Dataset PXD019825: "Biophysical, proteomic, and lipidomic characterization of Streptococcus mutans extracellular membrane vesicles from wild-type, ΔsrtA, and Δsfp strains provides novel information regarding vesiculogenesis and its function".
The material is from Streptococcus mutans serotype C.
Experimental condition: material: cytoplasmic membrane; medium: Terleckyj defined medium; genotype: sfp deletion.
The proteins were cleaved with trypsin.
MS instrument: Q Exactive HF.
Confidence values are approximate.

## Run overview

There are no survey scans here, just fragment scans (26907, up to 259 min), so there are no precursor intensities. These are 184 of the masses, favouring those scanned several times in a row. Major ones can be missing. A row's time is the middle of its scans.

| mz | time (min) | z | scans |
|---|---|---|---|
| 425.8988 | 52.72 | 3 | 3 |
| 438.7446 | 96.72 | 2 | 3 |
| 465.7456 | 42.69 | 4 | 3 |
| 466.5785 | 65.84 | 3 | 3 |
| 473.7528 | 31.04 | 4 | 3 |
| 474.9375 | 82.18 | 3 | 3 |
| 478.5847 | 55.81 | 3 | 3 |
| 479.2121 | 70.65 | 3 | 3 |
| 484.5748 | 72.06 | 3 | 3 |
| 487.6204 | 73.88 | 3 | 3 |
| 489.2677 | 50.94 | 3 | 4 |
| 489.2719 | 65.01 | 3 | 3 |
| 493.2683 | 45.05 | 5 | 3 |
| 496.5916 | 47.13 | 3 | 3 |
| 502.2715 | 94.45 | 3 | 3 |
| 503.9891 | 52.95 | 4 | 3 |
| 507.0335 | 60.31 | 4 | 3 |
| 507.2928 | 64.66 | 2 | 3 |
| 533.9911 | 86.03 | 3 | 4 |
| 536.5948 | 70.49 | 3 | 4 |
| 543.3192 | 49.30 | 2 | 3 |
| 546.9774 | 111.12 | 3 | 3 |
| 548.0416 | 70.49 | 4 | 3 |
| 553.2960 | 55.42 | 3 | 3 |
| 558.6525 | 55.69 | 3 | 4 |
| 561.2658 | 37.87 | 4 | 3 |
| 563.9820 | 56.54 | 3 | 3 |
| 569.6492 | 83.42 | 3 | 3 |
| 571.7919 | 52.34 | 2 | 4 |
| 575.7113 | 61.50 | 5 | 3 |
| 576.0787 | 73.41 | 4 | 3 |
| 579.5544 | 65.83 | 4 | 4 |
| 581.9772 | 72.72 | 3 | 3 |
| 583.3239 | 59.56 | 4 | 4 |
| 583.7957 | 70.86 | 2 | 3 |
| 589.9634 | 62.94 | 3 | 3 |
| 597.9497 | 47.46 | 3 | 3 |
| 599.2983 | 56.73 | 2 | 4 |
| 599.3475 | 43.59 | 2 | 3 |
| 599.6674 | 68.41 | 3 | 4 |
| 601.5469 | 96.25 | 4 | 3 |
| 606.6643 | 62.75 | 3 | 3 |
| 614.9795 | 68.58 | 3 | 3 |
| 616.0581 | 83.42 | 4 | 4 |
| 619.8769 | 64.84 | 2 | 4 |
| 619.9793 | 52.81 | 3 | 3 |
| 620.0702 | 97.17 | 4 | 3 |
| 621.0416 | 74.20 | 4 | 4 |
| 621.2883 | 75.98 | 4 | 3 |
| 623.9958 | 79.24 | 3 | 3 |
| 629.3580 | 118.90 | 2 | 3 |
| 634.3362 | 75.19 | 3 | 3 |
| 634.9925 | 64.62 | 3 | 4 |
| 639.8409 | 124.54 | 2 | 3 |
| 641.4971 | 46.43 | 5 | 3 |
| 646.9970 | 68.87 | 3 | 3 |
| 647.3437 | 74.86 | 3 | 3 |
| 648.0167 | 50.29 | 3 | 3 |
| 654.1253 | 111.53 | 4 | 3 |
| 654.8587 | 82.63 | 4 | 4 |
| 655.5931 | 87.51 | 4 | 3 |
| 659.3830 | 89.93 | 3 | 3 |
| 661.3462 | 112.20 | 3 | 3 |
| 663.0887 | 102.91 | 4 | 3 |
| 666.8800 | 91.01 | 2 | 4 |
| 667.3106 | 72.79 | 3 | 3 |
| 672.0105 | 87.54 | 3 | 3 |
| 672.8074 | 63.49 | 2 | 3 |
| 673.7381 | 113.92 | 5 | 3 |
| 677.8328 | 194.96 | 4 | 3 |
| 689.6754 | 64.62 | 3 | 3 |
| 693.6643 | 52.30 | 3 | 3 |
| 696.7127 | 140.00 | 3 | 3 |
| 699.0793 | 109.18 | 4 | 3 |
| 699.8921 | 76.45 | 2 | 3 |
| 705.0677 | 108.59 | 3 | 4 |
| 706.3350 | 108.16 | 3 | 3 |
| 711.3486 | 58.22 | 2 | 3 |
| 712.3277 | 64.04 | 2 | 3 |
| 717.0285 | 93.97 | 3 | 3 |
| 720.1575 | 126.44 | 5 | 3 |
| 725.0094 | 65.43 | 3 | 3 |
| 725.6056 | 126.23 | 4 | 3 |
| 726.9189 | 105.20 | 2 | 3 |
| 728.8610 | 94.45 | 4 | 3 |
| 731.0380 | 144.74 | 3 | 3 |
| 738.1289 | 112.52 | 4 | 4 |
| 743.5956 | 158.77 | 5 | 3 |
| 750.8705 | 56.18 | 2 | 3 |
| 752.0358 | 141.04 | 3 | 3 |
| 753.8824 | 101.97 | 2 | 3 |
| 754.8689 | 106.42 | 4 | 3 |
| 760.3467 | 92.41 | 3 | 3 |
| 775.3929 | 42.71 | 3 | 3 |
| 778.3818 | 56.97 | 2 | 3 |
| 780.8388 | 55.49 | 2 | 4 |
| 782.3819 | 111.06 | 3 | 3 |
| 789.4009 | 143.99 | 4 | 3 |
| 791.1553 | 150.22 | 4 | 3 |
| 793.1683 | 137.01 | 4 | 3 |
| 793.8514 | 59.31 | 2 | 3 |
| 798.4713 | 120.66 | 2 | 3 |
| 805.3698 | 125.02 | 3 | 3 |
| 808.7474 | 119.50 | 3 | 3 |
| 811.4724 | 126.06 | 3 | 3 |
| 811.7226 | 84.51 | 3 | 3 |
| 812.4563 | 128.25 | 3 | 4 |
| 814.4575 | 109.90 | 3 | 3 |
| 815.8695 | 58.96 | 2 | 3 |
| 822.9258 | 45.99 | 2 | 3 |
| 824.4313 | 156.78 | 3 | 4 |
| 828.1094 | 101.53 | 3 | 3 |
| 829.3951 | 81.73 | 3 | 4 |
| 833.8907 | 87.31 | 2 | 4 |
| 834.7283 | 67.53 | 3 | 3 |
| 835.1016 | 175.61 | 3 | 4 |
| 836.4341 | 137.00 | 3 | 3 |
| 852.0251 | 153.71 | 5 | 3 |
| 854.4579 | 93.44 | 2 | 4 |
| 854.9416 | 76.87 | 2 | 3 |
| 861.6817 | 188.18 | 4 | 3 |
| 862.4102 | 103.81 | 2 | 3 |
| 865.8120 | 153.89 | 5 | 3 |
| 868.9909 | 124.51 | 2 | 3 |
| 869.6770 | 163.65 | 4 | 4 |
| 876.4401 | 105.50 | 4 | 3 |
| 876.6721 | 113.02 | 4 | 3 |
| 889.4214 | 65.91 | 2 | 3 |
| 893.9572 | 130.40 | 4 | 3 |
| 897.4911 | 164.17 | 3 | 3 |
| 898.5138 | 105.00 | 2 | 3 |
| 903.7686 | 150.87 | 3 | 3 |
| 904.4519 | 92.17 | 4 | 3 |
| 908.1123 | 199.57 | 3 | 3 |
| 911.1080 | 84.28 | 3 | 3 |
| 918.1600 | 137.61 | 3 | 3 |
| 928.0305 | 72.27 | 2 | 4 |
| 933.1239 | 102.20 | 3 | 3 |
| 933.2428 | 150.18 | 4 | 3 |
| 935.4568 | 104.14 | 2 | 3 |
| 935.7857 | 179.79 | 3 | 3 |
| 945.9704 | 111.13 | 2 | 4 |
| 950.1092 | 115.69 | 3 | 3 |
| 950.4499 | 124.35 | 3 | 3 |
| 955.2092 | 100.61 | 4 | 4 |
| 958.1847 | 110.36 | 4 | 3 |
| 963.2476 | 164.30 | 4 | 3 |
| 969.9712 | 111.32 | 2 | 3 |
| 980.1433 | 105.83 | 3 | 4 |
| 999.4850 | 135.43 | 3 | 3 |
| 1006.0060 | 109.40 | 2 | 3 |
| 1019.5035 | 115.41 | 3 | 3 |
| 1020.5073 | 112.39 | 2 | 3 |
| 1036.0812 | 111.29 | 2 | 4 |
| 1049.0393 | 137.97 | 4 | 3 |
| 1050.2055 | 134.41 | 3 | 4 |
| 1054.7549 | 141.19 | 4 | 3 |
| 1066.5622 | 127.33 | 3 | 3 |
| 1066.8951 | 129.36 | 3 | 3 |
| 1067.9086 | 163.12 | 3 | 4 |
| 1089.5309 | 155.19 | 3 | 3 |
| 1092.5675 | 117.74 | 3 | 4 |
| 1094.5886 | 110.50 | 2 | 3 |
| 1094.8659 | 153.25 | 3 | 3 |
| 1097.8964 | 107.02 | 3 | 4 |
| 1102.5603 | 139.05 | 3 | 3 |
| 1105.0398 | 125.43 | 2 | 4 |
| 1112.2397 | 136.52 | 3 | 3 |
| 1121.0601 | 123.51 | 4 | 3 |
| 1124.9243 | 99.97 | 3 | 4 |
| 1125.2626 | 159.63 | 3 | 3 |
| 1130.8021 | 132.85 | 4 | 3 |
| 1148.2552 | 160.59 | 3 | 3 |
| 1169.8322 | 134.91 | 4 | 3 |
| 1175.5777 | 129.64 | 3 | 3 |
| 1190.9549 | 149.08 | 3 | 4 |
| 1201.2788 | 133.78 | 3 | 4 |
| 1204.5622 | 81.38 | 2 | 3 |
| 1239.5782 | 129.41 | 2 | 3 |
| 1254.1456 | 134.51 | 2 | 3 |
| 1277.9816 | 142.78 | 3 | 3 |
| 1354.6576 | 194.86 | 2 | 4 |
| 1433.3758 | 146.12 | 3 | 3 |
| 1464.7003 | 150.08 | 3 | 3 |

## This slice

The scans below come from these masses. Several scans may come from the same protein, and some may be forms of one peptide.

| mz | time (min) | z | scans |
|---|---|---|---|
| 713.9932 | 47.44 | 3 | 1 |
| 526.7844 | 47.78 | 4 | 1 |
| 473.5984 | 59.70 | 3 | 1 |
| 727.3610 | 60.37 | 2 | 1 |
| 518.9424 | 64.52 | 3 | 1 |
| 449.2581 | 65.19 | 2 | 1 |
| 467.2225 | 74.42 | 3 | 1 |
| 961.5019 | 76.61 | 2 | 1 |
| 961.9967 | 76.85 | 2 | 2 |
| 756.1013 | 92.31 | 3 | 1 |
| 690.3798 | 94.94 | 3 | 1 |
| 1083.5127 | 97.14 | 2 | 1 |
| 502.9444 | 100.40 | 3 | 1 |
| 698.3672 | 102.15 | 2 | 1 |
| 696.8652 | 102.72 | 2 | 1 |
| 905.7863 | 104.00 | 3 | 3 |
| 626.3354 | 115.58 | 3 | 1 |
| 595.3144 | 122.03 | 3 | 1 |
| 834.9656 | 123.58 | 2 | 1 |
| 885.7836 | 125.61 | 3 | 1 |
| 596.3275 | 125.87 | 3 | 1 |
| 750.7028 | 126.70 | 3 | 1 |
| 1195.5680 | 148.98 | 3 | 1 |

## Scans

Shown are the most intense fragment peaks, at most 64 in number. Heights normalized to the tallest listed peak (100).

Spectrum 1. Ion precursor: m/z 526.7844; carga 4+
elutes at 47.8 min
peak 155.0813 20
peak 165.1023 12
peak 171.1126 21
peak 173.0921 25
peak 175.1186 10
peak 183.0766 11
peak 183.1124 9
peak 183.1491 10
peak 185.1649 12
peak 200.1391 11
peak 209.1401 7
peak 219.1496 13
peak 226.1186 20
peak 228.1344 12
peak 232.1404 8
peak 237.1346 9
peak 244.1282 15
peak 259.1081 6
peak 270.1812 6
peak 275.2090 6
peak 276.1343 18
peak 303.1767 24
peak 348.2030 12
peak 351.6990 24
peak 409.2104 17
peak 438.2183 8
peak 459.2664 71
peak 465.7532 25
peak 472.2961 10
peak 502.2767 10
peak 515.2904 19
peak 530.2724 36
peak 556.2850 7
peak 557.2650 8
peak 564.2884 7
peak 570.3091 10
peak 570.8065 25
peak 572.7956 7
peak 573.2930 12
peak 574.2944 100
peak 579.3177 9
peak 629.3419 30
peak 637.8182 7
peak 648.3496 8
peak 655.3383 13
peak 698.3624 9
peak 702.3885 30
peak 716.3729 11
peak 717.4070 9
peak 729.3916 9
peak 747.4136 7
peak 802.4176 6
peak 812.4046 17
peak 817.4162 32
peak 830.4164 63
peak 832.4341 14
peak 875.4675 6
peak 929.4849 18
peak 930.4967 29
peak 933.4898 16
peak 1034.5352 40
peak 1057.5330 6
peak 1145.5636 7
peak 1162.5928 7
Peak labels: nothing assigned
Candidates, best first: unidentified

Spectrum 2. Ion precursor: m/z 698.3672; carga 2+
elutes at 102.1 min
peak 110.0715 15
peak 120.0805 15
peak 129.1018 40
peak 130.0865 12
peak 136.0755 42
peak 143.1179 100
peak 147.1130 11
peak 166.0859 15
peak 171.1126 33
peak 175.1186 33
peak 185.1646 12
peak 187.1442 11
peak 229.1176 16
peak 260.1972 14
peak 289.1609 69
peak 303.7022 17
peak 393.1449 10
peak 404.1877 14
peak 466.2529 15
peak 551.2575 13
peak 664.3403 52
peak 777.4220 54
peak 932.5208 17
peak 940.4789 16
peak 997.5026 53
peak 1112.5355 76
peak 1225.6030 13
Peak labels: 175.1186 = y_1, 289.1609 = y_2, 404.1877 = y_3, 551.2575 = y_4, 664.3403 = y_5, 777.4220 = y_6, 940.4789 = y_7, 997.5026 = y_8, 1112.5355 = y_9, 171.1126 = b_2, 143.1179 = a_2, 229.1176 = int(ID), 120.0805 = F immonium, 136.0755 = Y immonium
Candidates, best first: {"GIIDGYILFDNR": "99%"}

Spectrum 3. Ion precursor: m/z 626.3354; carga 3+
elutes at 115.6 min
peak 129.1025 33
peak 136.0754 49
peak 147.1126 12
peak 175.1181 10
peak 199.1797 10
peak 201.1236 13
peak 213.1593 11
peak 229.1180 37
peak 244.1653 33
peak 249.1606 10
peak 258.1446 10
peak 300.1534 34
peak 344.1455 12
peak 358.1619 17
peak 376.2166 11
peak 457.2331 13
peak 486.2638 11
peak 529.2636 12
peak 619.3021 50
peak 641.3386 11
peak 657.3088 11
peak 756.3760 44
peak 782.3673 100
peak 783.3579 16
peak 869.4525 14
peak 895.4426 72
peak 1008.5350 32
Peak labels: 147.1126 = y_1, 376.2166 = y_3, 619.3021 = y_5, 782.3673 = y_6, 895.4426 = y_7, 1008.5350 = y_8, 229.1180 = b_2, 358.1619 = b_3, 457.2331 = b_4, 756.3760 = b_7, 869.4525 = b_8, 129.1025 = y_1-H2O, 258.1446 = y_2-NH3, 486.2638 = y_4-H2O, 201.1236 = a_2, 213.1593 = int(VI), 300.1534 = int(IDA), 344.1455 = int(DEV), 136.0754 = Y immonium
Candidates, best first: {"LDEVIDALILYDQTQK": "99%"}

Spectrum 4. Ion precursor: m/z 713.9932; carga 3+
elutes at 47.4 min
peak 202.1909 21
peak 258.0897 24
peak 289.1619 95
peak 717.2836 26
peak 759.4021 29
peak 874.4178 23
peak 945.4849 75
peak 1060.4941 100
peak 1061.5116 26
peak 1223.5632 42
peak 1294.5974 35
Peak labels: 289.1619 = y_2, 759.4021 = y_6, 945.4849 = y_8, 1060.4941 = y_9, 1223.5632 = y_10, 1294.5974 = y_11, 258.0897 = b_3-H2O
Candidates, best first: {"MGSLEAEQAYDADNLKDNR": "90%"}

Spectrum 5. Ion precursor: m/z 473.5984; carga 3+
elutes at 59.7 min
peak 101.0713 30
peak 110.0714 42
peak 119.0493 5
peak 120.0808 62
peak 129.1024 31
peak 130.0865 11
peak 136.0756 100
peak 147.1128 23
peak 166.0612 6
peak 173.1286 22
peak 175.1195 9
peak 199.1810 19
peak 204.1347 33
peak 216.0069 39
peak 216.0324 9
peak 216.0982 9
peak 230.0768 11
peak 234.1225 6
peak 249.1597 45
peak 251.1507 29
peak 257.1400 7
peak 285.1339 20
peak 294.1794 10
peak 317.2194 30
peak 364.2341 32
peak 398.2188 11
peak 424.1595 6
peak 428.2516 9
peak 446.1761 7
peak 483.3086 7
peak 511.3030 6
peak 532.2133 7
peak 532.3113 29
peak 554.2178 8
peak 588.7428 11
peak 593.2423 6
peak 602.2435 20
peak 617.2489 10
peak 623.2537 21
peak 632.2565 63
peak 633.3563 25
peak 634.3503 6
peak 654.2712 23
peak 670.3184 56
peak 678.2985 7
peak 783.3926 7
Peak labels: 147.1128 = y_1, 204.1347 = y_2, 317.2194 = y_3, 532.3113 = y_5, 633.3563 = y_6, 364.2341 = b_3, 511.3030 = b_4, 129.1024 = y_1-H2O, 130.0865 = y_1-NH3, 428.2516 = y_4-NH3, 199.1810 = a_2, 483.3086 = a_4, 398.2188 = int(LHF), 101.0713 = Q immonium, 110.0714 = H immonium, 120.0808 = F immonium
Candidates, best first: {"ILHFFQTSQLGK": "98%"}

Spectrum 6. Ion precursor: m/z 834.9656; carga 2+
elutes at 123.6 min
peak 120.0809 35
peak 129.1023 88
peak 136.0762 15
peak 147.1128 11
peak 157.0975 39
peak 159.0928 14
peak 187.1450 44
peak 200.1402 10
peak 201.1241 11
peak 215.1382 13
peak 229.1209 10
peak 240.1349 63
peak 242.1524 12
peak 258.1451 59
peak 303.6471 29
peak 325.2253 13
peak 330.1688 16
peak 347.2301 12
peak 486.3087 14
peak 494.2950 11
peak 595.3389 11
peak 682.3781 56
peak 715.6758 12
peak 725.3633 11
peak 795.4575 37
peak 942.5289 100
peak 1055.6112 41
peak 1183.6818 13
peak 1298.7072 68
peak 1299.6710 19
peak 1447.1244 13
Peak labels: 147.1128 = y_1, 347.2301 = y_3, 494.2950 = y_4, 595.3389 = y_5, 682.3781 = y_6, 795.4575 = y_7, 942.5289 = y_8, 1055.6112 = y_9, 1183.6818 = y_10, 1298.7072 = y_11, 157.0975 = b_2, 258.1451 = b_3, 240.1349 = b_3-H2O, 129.1023 = a_2, 187.1450 = int(TI-CO), 201.1241 = int(VT), 215.1382 = int(TI), 242.1524 = int(QL), 330.1688 = int(TID), 120.0809 = F immonium
Candidates, best first: {"GVTIDQLFISTFTVK": "99%"}

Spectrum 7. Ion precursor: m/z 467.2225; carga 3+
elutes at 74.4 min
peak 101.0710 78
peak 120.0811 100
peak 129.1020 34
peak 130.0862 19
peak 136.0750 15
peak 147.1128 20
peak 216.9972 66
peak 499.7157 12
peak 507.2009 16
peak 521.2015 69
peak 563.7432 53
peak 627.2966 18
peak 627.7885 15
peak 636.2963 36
Peak labels: 147.1128 = y_1, 636.2963 = y_11²⁺, 129.1020 = y_1-H2O, 130.0862 = y_1-NH3, 627.2966 = y_11-H2O²⁺, 627.7885 = y_11-NH3²⁺, 101.0710 = a_1, 120.0811 = F immonium
Candidates, best first: {"QVM(ox)AEFFEPSAK": "60%"}

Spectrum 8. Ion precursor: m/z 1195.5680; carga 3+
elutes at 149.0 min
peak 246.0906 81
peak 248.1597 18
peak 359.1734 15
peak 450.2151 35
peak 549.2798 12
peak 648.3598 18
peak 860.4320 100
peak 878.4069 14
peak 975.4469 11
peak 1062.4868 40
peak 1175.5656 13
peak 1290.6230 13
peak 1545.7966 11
Peak labels: 248.1597 = y_2, 450.2151 = y_4, 549.2798 = y_5, 648.3598 = y_6, 860.4320 = y_8, 975.4469 = y_9, 1062.4868 = y_10, 1175.5656 = y_11, 246.0906 = b_2, 359.1734 = b_3, 878.4069 = b_7
Candidates, best first: {"MNIYDQLQAVEDRYEELGELLSDPDVVSDTK": "90%"}

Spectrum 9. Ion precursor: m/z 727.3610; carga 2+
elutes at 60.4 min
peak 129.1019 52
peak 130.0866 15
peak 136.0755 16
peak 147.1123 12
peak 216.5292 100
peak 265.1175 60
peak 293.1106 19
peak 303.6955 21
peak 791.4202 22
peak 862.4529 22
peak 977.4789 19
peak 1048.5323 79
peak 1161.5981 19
Peak labels: 791.4202 = y_7, 862.4529 = y_8, 977.4789 = y_9, 1161.5981 = y_11, 293.1106 = b_2, 265.1175 = a_2, 136.0755 = Y immonium
Candidates, best first: {"EYLADASSVELTR": "90%"}

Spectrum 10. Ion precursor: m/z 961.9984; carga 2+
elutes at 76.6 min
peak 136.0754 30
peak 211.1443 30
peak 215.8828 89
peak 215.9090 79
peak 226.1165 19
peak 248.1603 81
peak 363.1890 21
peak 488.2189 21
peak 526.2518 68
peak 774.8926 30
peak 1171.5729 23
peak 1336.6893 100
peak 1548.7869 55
Peak labels: 248.1603 = y_2, 363.1890 = y_3, 526.2518 = y_4, 1548.7869 = y_13, 774.8926 = y_13²⁺, 211.1443 = b_2, 226.1165 = int(PQ), 136.0754 = Y immonium
Candidates, best first: {"IPYPQNETQVLIYDTK isolated at M+1": "90%"}

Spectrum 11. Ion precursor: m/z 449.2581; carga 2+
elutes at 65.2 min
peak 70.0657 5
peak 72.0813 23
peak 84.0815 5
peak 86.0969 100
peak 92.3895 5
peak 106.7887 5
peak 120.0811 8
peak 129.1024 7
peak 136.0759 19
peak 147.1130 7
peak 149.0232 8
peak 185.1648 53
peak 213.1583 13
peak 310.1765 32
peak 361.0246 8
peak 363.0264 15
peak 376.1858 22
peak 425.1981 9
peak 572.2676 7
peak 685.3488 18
Peak labels: 147.1130 = y_1, 310.1765 = y_2, 425.1981 = y_3, 572.2676 = y_4, 685.3488 = y_5, 213.1583 = b_2, 129.1024 = y_1-H2O, 185.1648 = a_2, 376.1858 = int(LFD), 72.0813 = V immonium, 84.0815 = K-NH3 immonium, 86.0969 = L/I immonium, 120.0811 = F immonium, 136.0759 = Y immonium
Candidates, best first: {"IVLFDYK": "99%"}

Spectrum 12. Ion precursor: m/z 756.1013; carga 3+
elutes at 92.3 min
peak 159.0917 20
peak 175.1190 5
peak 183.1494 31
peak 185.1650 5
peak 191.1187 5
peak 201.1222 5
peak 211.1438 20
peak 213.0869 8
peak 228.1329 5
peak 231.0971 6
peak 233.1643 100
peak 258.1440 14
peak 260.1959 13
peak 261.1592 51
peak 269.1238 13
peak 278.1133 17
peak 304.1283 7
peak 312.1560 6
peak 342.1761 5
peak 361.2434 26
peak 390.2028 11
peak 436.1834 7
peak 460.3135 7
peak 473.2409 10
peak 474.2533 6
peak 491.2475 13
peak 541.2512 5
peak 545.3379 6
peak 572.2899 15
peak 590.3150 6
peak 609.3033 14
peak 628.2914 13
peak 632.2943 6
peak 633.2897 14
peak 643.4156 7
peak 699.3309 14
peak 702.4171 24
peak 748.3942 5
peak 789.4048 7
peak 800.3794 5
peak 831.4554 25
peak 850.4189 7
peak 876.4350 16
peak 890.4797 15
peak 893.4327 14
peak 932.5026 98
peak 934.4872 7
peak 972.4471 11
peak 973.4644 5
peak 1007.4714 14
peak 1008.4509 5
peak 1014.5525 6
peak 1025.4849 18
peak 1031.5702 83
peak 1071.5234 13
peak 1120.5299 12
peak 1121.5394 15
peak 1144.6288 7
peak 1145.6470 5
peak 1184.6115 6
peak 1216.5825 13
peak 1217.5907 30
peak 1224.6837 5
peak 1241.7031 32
Peak labels: 175.1190 = y_1, 643.4156 = y_5, 890.4797 = y_15²⁺, 261.1592 = b_2, 233.1643 = a_2
Candidates, best first: {"FLLLPKDPNDDKNIILEIR": "60%"}
Looks chimeric with: FIETVGTYNPLVTENQVTLK/3 at m/z 756.07, with 260.1959 = y_2, 361.2434 = y_3, 390.2028 = b_3, 460.3135 = y_4, 491.2475 = b_4, 590.3150 = b_5, 702.4171 = y_6, 831.4554 = y_7, 932.5026 = y_8, 1031.5702 = y_9, 1241.7031 = y_11

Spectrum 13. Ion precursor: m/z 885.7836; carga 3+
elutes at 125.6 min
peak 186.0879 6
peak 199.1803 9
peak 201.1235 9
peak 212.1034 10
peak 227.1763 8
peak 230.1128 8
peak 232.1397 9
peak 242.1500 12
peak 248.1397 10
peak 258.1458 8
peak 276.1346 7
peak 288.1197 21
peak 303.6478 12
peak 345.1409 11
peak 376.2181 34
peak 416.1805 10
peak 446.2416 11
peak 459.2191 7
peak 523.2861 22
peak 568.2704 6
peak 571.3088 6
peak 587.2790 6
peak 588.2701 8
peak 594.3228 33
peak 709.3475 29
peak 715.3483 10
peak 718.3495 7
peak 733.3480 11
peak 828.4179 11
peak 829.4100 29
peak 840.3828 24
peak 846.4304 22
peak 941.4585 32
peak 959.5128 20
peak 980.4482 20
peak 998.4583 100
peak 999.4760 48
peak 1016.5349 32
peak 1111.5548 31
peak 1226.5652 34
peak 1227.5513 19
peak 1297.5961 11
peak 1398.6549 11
Peak labels: 376.2181 = y_3, 523.2861 = y_4, 594.3228 = y_5, 709.3475 = y_6, 840.3828 = y_7, 998.4583 = y_9, 1111.5548 = y_10, 1226.5652 = y_11, 1297.5961 = y_12, 1398.6549 = y_13, 276.1346 = b_2, 733.3480 = b_6, 846.4304 = b_7, 959.5128 = b_8, 1016.5349 = b_9, 258.1458 = y_2-NH3, 980.4482 = y_9-H2O, 459.2191 = b_4-NH3, 587.2790 = b_5-H2O, 588.2701 = b_5-NH3, 715.3483 = b_6-H2O, 828.4179 = b_7-H2O, 829.4100 = b_7-NH3, 248.1397 = a_2, 199.1803 = int(LL-CO), 201.1235 = int(LS), 212.1034 = int(QT-H2O), 227.1763 = int(LL), 230.1128 = int(QT), 242.1500 = int(QL), 288.1197 = int(TAD), 345.1409 = int(SEQ)
Candidates, best first: {"QFLSEQLLGLQTADIGTMDAFTQK": "99%"}

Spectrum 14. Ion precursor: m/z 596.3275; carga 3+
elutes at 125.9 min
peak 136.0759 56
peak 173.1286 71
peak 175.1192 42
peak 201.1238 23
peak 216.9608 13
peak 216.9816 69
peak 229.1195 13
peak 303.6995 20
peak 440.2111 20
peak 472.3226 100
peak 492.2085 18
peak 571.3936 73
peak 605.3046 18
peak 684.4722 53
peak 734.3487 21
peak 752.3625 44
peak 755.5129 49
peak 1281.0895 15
Peak labels: 175.1192 = y_1, 472.3226 = y_4, 571.3936 = y_5, 684.4722 = y_6, 755.5129 = y_7, 201.1238 = b_2, 173.1286 = a_2, 229.1195 = int(ID), 440.2111 = int(IDNP), 136.0759 = Y immonium
Candidates, best first: {"SIDNPLNDYALVALLR": "90%"}

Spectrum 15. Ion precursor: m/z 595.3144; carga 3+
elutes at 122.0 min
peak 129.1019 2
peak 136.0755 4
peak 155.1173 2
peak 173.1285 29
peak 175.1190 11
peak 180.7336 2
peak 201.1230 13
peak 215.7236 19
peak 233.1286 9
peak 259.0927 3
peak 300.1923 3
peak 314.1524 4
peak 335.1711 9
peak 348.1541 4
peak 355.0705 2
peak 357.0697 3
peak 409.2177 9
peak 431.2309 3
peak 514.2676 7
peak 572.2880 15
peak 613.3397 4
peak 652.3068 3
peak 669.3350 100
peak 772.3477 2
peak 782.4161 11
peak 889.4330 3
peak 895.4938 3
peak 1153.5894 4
Peak labels: 175.1190 = y_1, 409.2177 = y_3, 572.2880 = y_4, 669.3350 = y_5, 335.1711 = y_5²⁺, 782.4161 = y_6, 895.4938 = y_7, 1153.5894 = y_9, 201.1230 = b_2, 300.1923 = b_3, 431.2309 = b_4, 889.4330 = b_8, 652.3068 = y_5-NH3, 514.2676 = b_5-H2O, 613.3397 = b_6-H2O, 173.1285 = a_2, 259.0927 = int(EE), 348.1541 = int(PYS), 136.0755 = Y immonium
Candidates, best first: {"TVVMTVEELLPYSFR": "99%"}

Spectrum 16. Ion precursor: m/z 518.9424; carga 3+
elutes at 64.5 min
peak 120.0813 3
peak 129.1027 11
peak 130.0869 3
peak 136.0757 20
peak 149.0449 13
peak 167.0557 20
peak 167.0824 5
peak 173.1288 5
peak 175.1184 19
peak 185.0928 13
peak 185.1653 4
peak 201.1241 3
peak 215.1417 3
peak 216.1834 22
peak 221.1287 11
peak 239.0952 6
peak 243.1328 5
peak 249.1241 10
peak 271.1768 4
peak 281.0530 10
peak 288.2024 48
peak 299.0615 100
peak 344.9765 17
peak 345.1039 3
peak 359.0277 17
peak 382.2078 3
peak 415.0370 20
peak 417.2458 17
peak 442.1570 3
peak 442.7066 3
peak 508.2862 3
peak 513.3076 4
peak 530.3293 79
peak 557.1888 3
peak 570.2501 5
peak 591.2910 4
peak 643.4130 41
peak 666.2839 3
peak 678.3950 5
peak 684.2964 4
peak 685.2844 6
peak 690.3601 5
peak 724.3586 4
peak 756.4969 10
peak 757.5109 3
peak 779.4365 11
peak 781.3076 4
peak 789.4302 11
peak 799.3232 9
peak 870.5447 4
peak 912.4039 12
Peak labels: 175.1184 = y_1, 288.2024 = y_2, 417.2458 = y_3, 530.3293 = y_4, 643.4130 = y_5, 756.4969 = y_6, 870.5447 = y_7, 442.1570 = b_4, 557.1888 = b_5, 685.2844 = b_6, 799.3232 = b_7, 912.4039 = b_8, 271.1768 = y_2-NH3, 513.3076 = y_4-NH3, 781.3076 = b_7-H2O, 185.0928 = a_2, 243.1328 = int(LE), 345.1039 = int(NDD), 570.2501 = int(PNDDK), 684.2964 = int(PNDDKN)
Candidates, best first: {"DPNDDKNIILEIR": "99%"}

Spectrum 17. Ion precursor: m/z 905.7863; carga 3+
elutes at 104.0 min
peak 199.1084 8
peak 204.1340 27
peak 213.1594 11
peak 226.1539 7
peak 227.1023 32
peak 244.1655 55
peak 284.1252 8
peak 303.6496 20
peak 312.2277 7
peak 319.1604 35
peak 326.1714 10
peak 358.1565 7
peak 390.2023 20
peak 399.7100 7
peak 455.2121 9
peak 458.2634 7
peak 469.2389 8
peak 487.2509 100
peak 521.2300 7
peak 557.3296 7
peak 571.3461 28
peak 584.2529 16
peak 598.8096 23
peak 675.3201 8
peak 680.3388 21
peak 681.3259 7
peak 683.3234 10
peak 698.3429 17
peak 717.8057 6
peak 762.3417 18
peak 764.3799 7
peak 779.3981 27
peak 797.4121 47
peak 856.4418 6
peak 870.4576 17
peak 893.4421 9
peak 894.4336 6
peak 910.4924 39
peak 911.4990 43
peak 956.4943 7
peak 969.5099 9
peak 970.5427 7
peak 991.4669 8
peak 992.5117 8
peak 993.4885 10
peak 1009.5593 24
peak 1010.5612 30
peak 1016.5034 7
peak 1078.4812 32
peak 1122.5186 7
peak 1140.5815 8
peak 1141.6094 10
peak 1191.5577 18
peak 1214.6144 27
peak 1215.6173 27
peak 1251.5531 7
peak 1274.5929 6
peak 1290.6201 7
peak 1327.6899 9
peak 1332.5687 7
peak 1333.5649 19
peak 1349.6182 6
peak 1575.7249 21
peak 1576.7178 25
Peak labels: 244.1655 = y_2, 764.3799 = y_6, 893.4421 = y_7, 992.5117 = y_8, 1349.6182 = y_11, 675.3201 = y_11²⁺, 1575.7249 = y_13, 698.3429 = b_7, 797.4121 = b_8, 910.4924 = b_9, 1009.5593 = b_10, 1140.5815 = b_11, 1122.5186 = b_20²⁺, 226.1539 = y_2-H2O, 894.4336 = y_15-H2O²⁺, 680.3388 = b_7-H2O, 779.3981 = b_8-H2O, 390.2023 = b_8-H2O²⁺, 312.2277 = int(VLV), 326.1714 = int(PEV), 358.1565 = int(EVE), 455.2121 = int(PEVE), 584.2529 = int(PEVEE), 683.3234 = int(PEVEEV), 911.4990 = b_9 13C, 1010.5612 = b_10 13C, 1576.7178 = y_13 13C
Candidates, best first: {"VHTSTATVLVMPEVEEVEYEIDPK": "90%"}

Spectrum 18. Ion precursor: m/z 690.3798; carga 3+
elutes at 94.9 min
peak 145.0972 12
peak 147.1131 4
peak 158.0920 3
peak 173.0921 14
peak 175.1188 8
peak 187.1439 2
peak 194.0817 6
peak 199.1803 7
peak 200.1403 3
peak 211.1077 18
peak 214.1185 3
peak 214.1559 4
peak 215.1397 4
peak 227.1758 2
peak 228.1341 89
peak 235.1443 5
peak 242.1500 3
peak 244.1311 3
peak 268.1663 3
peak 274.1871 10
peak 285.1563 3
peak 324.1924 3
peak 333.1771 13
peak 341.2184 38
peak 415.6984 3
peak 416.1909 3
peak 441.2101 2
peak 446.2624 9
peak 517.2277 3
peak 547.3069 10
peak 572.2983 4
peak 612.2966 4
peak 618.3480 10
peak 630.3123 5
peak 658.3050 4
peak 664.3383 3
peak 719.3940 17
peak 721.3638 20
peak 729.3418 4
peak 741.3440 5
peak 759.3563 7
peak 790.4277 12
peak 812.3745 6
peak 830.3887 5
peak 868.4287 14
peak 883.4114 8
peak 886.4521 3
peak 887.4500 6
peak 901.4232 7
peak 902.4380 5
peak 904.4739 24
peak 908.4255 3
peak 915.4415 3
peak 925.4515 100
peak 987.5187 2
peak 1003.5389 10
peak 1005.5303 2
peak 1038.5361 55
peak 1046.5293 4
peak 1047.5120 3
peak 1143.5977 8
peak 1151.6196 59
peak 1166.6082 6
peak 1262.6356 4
Peak labels: nothing assigned
Candidates, best first: no reliable match

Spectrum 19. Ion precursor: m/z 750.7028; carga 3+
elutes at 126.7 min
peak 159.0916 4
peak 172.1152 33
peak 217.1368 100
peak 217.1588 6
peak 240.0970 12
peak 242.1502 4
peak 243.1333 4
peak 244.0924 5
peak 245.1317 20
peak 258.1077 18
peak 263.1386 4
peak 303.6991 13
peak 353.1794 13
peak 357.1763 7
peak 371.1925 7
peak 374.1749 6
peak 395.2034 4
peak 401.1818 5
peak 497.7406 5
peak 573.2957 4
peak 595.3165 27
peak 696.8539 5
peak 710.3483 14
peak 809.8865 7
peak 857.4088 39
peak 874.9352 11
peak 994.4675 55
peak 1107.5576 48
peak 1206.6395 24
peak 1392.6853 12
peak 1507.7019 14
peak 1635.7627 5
Peak labels: 395.2034 = y_3, 595.3165 = y_5, 710.3483 = y_6, 857.4088 = y_7, 994.4675 = y_8, 497.7406 = y_8²⁺, 1107.5576 = y_9, 1206.6395 = y_10, 1392.6853 = y_11, 696.8539 = y_11²⁺, 1635.7627 = y_13, 874.9352 = y_14²⁺, 245.1317 = b_2, 374.1749 = b_3, 809.8865 = y_13-NH3²⁺, 217.1368 = a_2, 240.0970 = int(EQ-H2O), 242.1502 = int(QL), 243.1333 = int(IE), 244.0924 = int(QD), 258.1077 = int(EQ), 353.1794 = int(IEQ-H2O), 357.1763 = int(LQD), 371.1925 = int(IEQ), 401.1818 = int(DWV), 159.0916 = W immonium
Candidates, best first: {"MIEQLQDWVLHFDSLYGR": "99%"}

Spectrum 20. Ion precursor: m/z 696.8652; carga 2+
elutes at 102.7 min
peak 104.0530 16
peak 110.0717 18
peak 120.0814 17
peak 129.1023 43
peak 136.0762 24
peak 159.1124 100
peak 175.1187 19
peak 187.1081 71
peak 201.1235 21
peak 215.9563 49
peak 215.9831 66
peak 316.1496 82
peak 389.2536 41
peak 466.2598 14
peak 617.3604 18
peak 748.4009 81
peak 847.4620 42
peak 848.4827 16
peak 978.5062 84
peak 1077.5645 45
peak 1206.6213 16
Peak labels: 175.1187 = y_1, 389.2536 = y_3, 617.3604 = y_5, 748.4009 = y_6, 847.4620 = y_7, 978.5062 = y_8, 1077.5645 = y_9, 1206.6213 = y_10, 187.1081 = b_2, 316.1496 = b_3, 159.1124 = a_2, 104.0530 = M immonium
Candidates, best first: {"SVEVMVMLDTLR": "99%"}

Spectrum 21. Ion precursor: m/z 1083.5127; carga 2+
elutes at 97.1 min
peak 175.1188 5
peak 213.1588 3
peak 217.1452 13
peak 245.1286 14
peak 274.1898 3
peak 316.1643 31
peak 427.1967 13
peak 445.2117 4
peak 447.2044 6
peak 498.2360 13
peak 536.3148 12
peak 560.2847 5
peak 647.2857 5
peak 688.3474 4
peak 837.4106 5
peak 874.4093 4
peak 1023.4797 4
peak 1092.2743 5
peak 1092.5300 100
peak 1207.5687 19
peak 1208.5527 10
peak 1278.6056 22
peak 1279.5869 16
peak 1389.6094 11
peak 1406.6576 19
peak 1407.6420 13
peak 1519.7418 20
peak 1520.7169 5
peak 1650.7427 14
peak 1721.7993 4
Peak labels: 175.1188 = y_1, 274.1898 = y_2, 536.3148 = y_4, 837.4106 = y_7, 1092.5300 = y_10, 1207.5687 = y_11, 1278.6056 = y_12, 1406.6576 = y_13, 1519.7418 = y_14, 1721.7993 = y_16, 445.2117 = b_4, 647.2857 = b_6, 1389.6094 = y_13-NH3, 427.1967 = b_4-H2O, 498.2360 = b_5-H2O, 245.1286 = int(PF), 316.1643 = int(APF), 447.2044 = int(PFAM), 688.3474 = int(PFAMLQ)
Candidates, best first: {"EAPFAMLQADPASGEDYVVR": "99%"}

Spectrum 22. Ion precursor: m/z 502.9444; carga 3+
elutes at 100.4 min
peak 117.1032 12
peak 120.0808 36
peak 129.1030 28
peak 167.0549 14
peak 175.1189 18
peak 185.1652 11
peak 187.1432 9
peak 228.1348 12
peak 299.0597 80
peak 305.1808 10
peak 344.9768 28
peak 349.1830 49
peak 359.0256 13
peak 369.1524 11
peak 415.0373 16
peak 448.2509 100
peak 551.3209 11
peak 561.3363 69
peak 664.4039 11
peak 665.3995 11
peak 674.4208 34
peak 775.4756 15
Peak labels: 175.1189 = y_1, 349.1830 = y_3, 448.2509 = y_4, 561.3363 = y_5, 674.4208 = y_6, 775.4756 = y_7, 228.1348 = b_2, 120.0808 = F immonium
Candidates, best first: {"VQFEDITLLVSSR": "99%"}

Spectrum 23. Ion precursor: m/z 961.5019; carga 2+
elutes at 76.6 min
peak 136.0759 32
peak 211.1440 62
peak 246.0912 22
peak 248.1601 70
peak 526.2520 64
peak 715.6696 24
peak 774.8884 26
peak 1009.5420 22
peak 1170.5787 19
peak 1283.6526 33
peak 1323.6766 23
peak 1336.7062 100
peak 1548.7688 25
Peak labels: 248.1601 = y_2, 526.2520 = y_4, 1323.6766 = y_11, 1548.7688 = y_13, 774.8884 = y_13²⁺, 211.1440 = b_2, 1170.5787 = b_10, 1283.6526 = b_11, 136.0759 = Y immonium
Candidates, best first: {"IPYPQNETQVLIYDTK": "90%"}

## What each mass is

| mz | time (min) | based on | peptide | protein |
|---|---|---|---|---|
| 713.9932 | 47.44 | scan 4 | MGSLEAEQAYDADNLKDNR | addA |
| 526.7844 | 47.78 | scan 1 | no label | - |
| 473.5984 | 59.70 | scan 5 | ILHFFQTSQLGK | addA |
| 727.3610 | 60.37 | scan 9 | EYLADASSVELTR | htpX |
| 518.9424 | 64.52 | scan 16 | DPNDDKNIILEIR | prfA |
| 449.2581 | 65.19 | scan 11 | IVLFDYK | addA |
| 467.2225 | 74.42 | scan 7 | QVM(ox)AEFFEPSAK (uncertain) | Cytidine deaminase (A0AAX1K3L4), if the peptide is right |
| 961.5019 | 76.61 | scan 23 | IPYPQNETQVLIYDTK | addA |
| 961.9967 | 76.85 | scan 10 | IPYPQNETQVLIYDTK isolated at M+1 | addA |
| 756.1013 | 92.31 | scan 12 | FLLLPKDPNDDKNIILEIR (uncertain) | prfA, if the peptide is right |
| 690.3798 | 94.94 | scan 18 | no label | - |
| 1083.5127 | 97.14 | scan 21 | EAPFAMLQADPASGEDYVVR | addA |
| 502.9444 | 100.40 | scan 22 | VQFEDITLLVSSR | addA |
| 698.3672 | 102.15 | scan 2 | GIIDGYILFDNR | addA |
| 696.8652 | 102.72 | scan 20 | SVEVMVMLDTLR | addA |
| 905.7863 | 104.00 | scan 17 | VHTSTATVLVMPEVEEVEYEIDPK | prfA |
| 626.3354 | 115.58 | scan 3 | LDEVIDALILYDQTQK | prfA |
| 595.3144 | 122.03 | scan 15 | TVVMTVEELLPYSFR | Cytidine deaminase (A0AAX1K3L4) |
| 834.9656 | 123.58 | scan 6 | GVTIDQLFISTFTVK | addA |
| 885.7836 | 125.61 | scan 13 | QFLSEQLLGLQTADIGTMDAFTQK | addA |
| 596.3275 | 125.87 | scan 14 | SIDNPLNDYALVALLR | addA |
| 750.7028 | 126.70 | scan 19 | MIEQLQDWVLHFDSLYGR | addA |
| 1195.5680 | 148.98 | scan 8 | MNIYDQLQAVEDRYEELGELLSDPDVVSDTK | prfA |

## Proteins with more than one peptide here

- Scans 2, 4, 5, 6, 10, 11, 13, 14, 19, 20, 21, 22 and 23: 12 peptides of ATP-dependent helicase/nuclease subunit A (addA, Q8DT76). These scans cover residues 68-82, 109-132, 282-299, 521-536, 573-585, 614-641, 959-977, 1100-1111 and 1123-1161 of its 1212 residues.
- Scans 3, 8, 16 and 17: 4 peptides of Peptide chain release factor 1 (prfA, Q8DU64). These scans cover residues 1-31, 106-118, 198-221 and 338-353 of its 359 residues. Scan 12 may belong here too.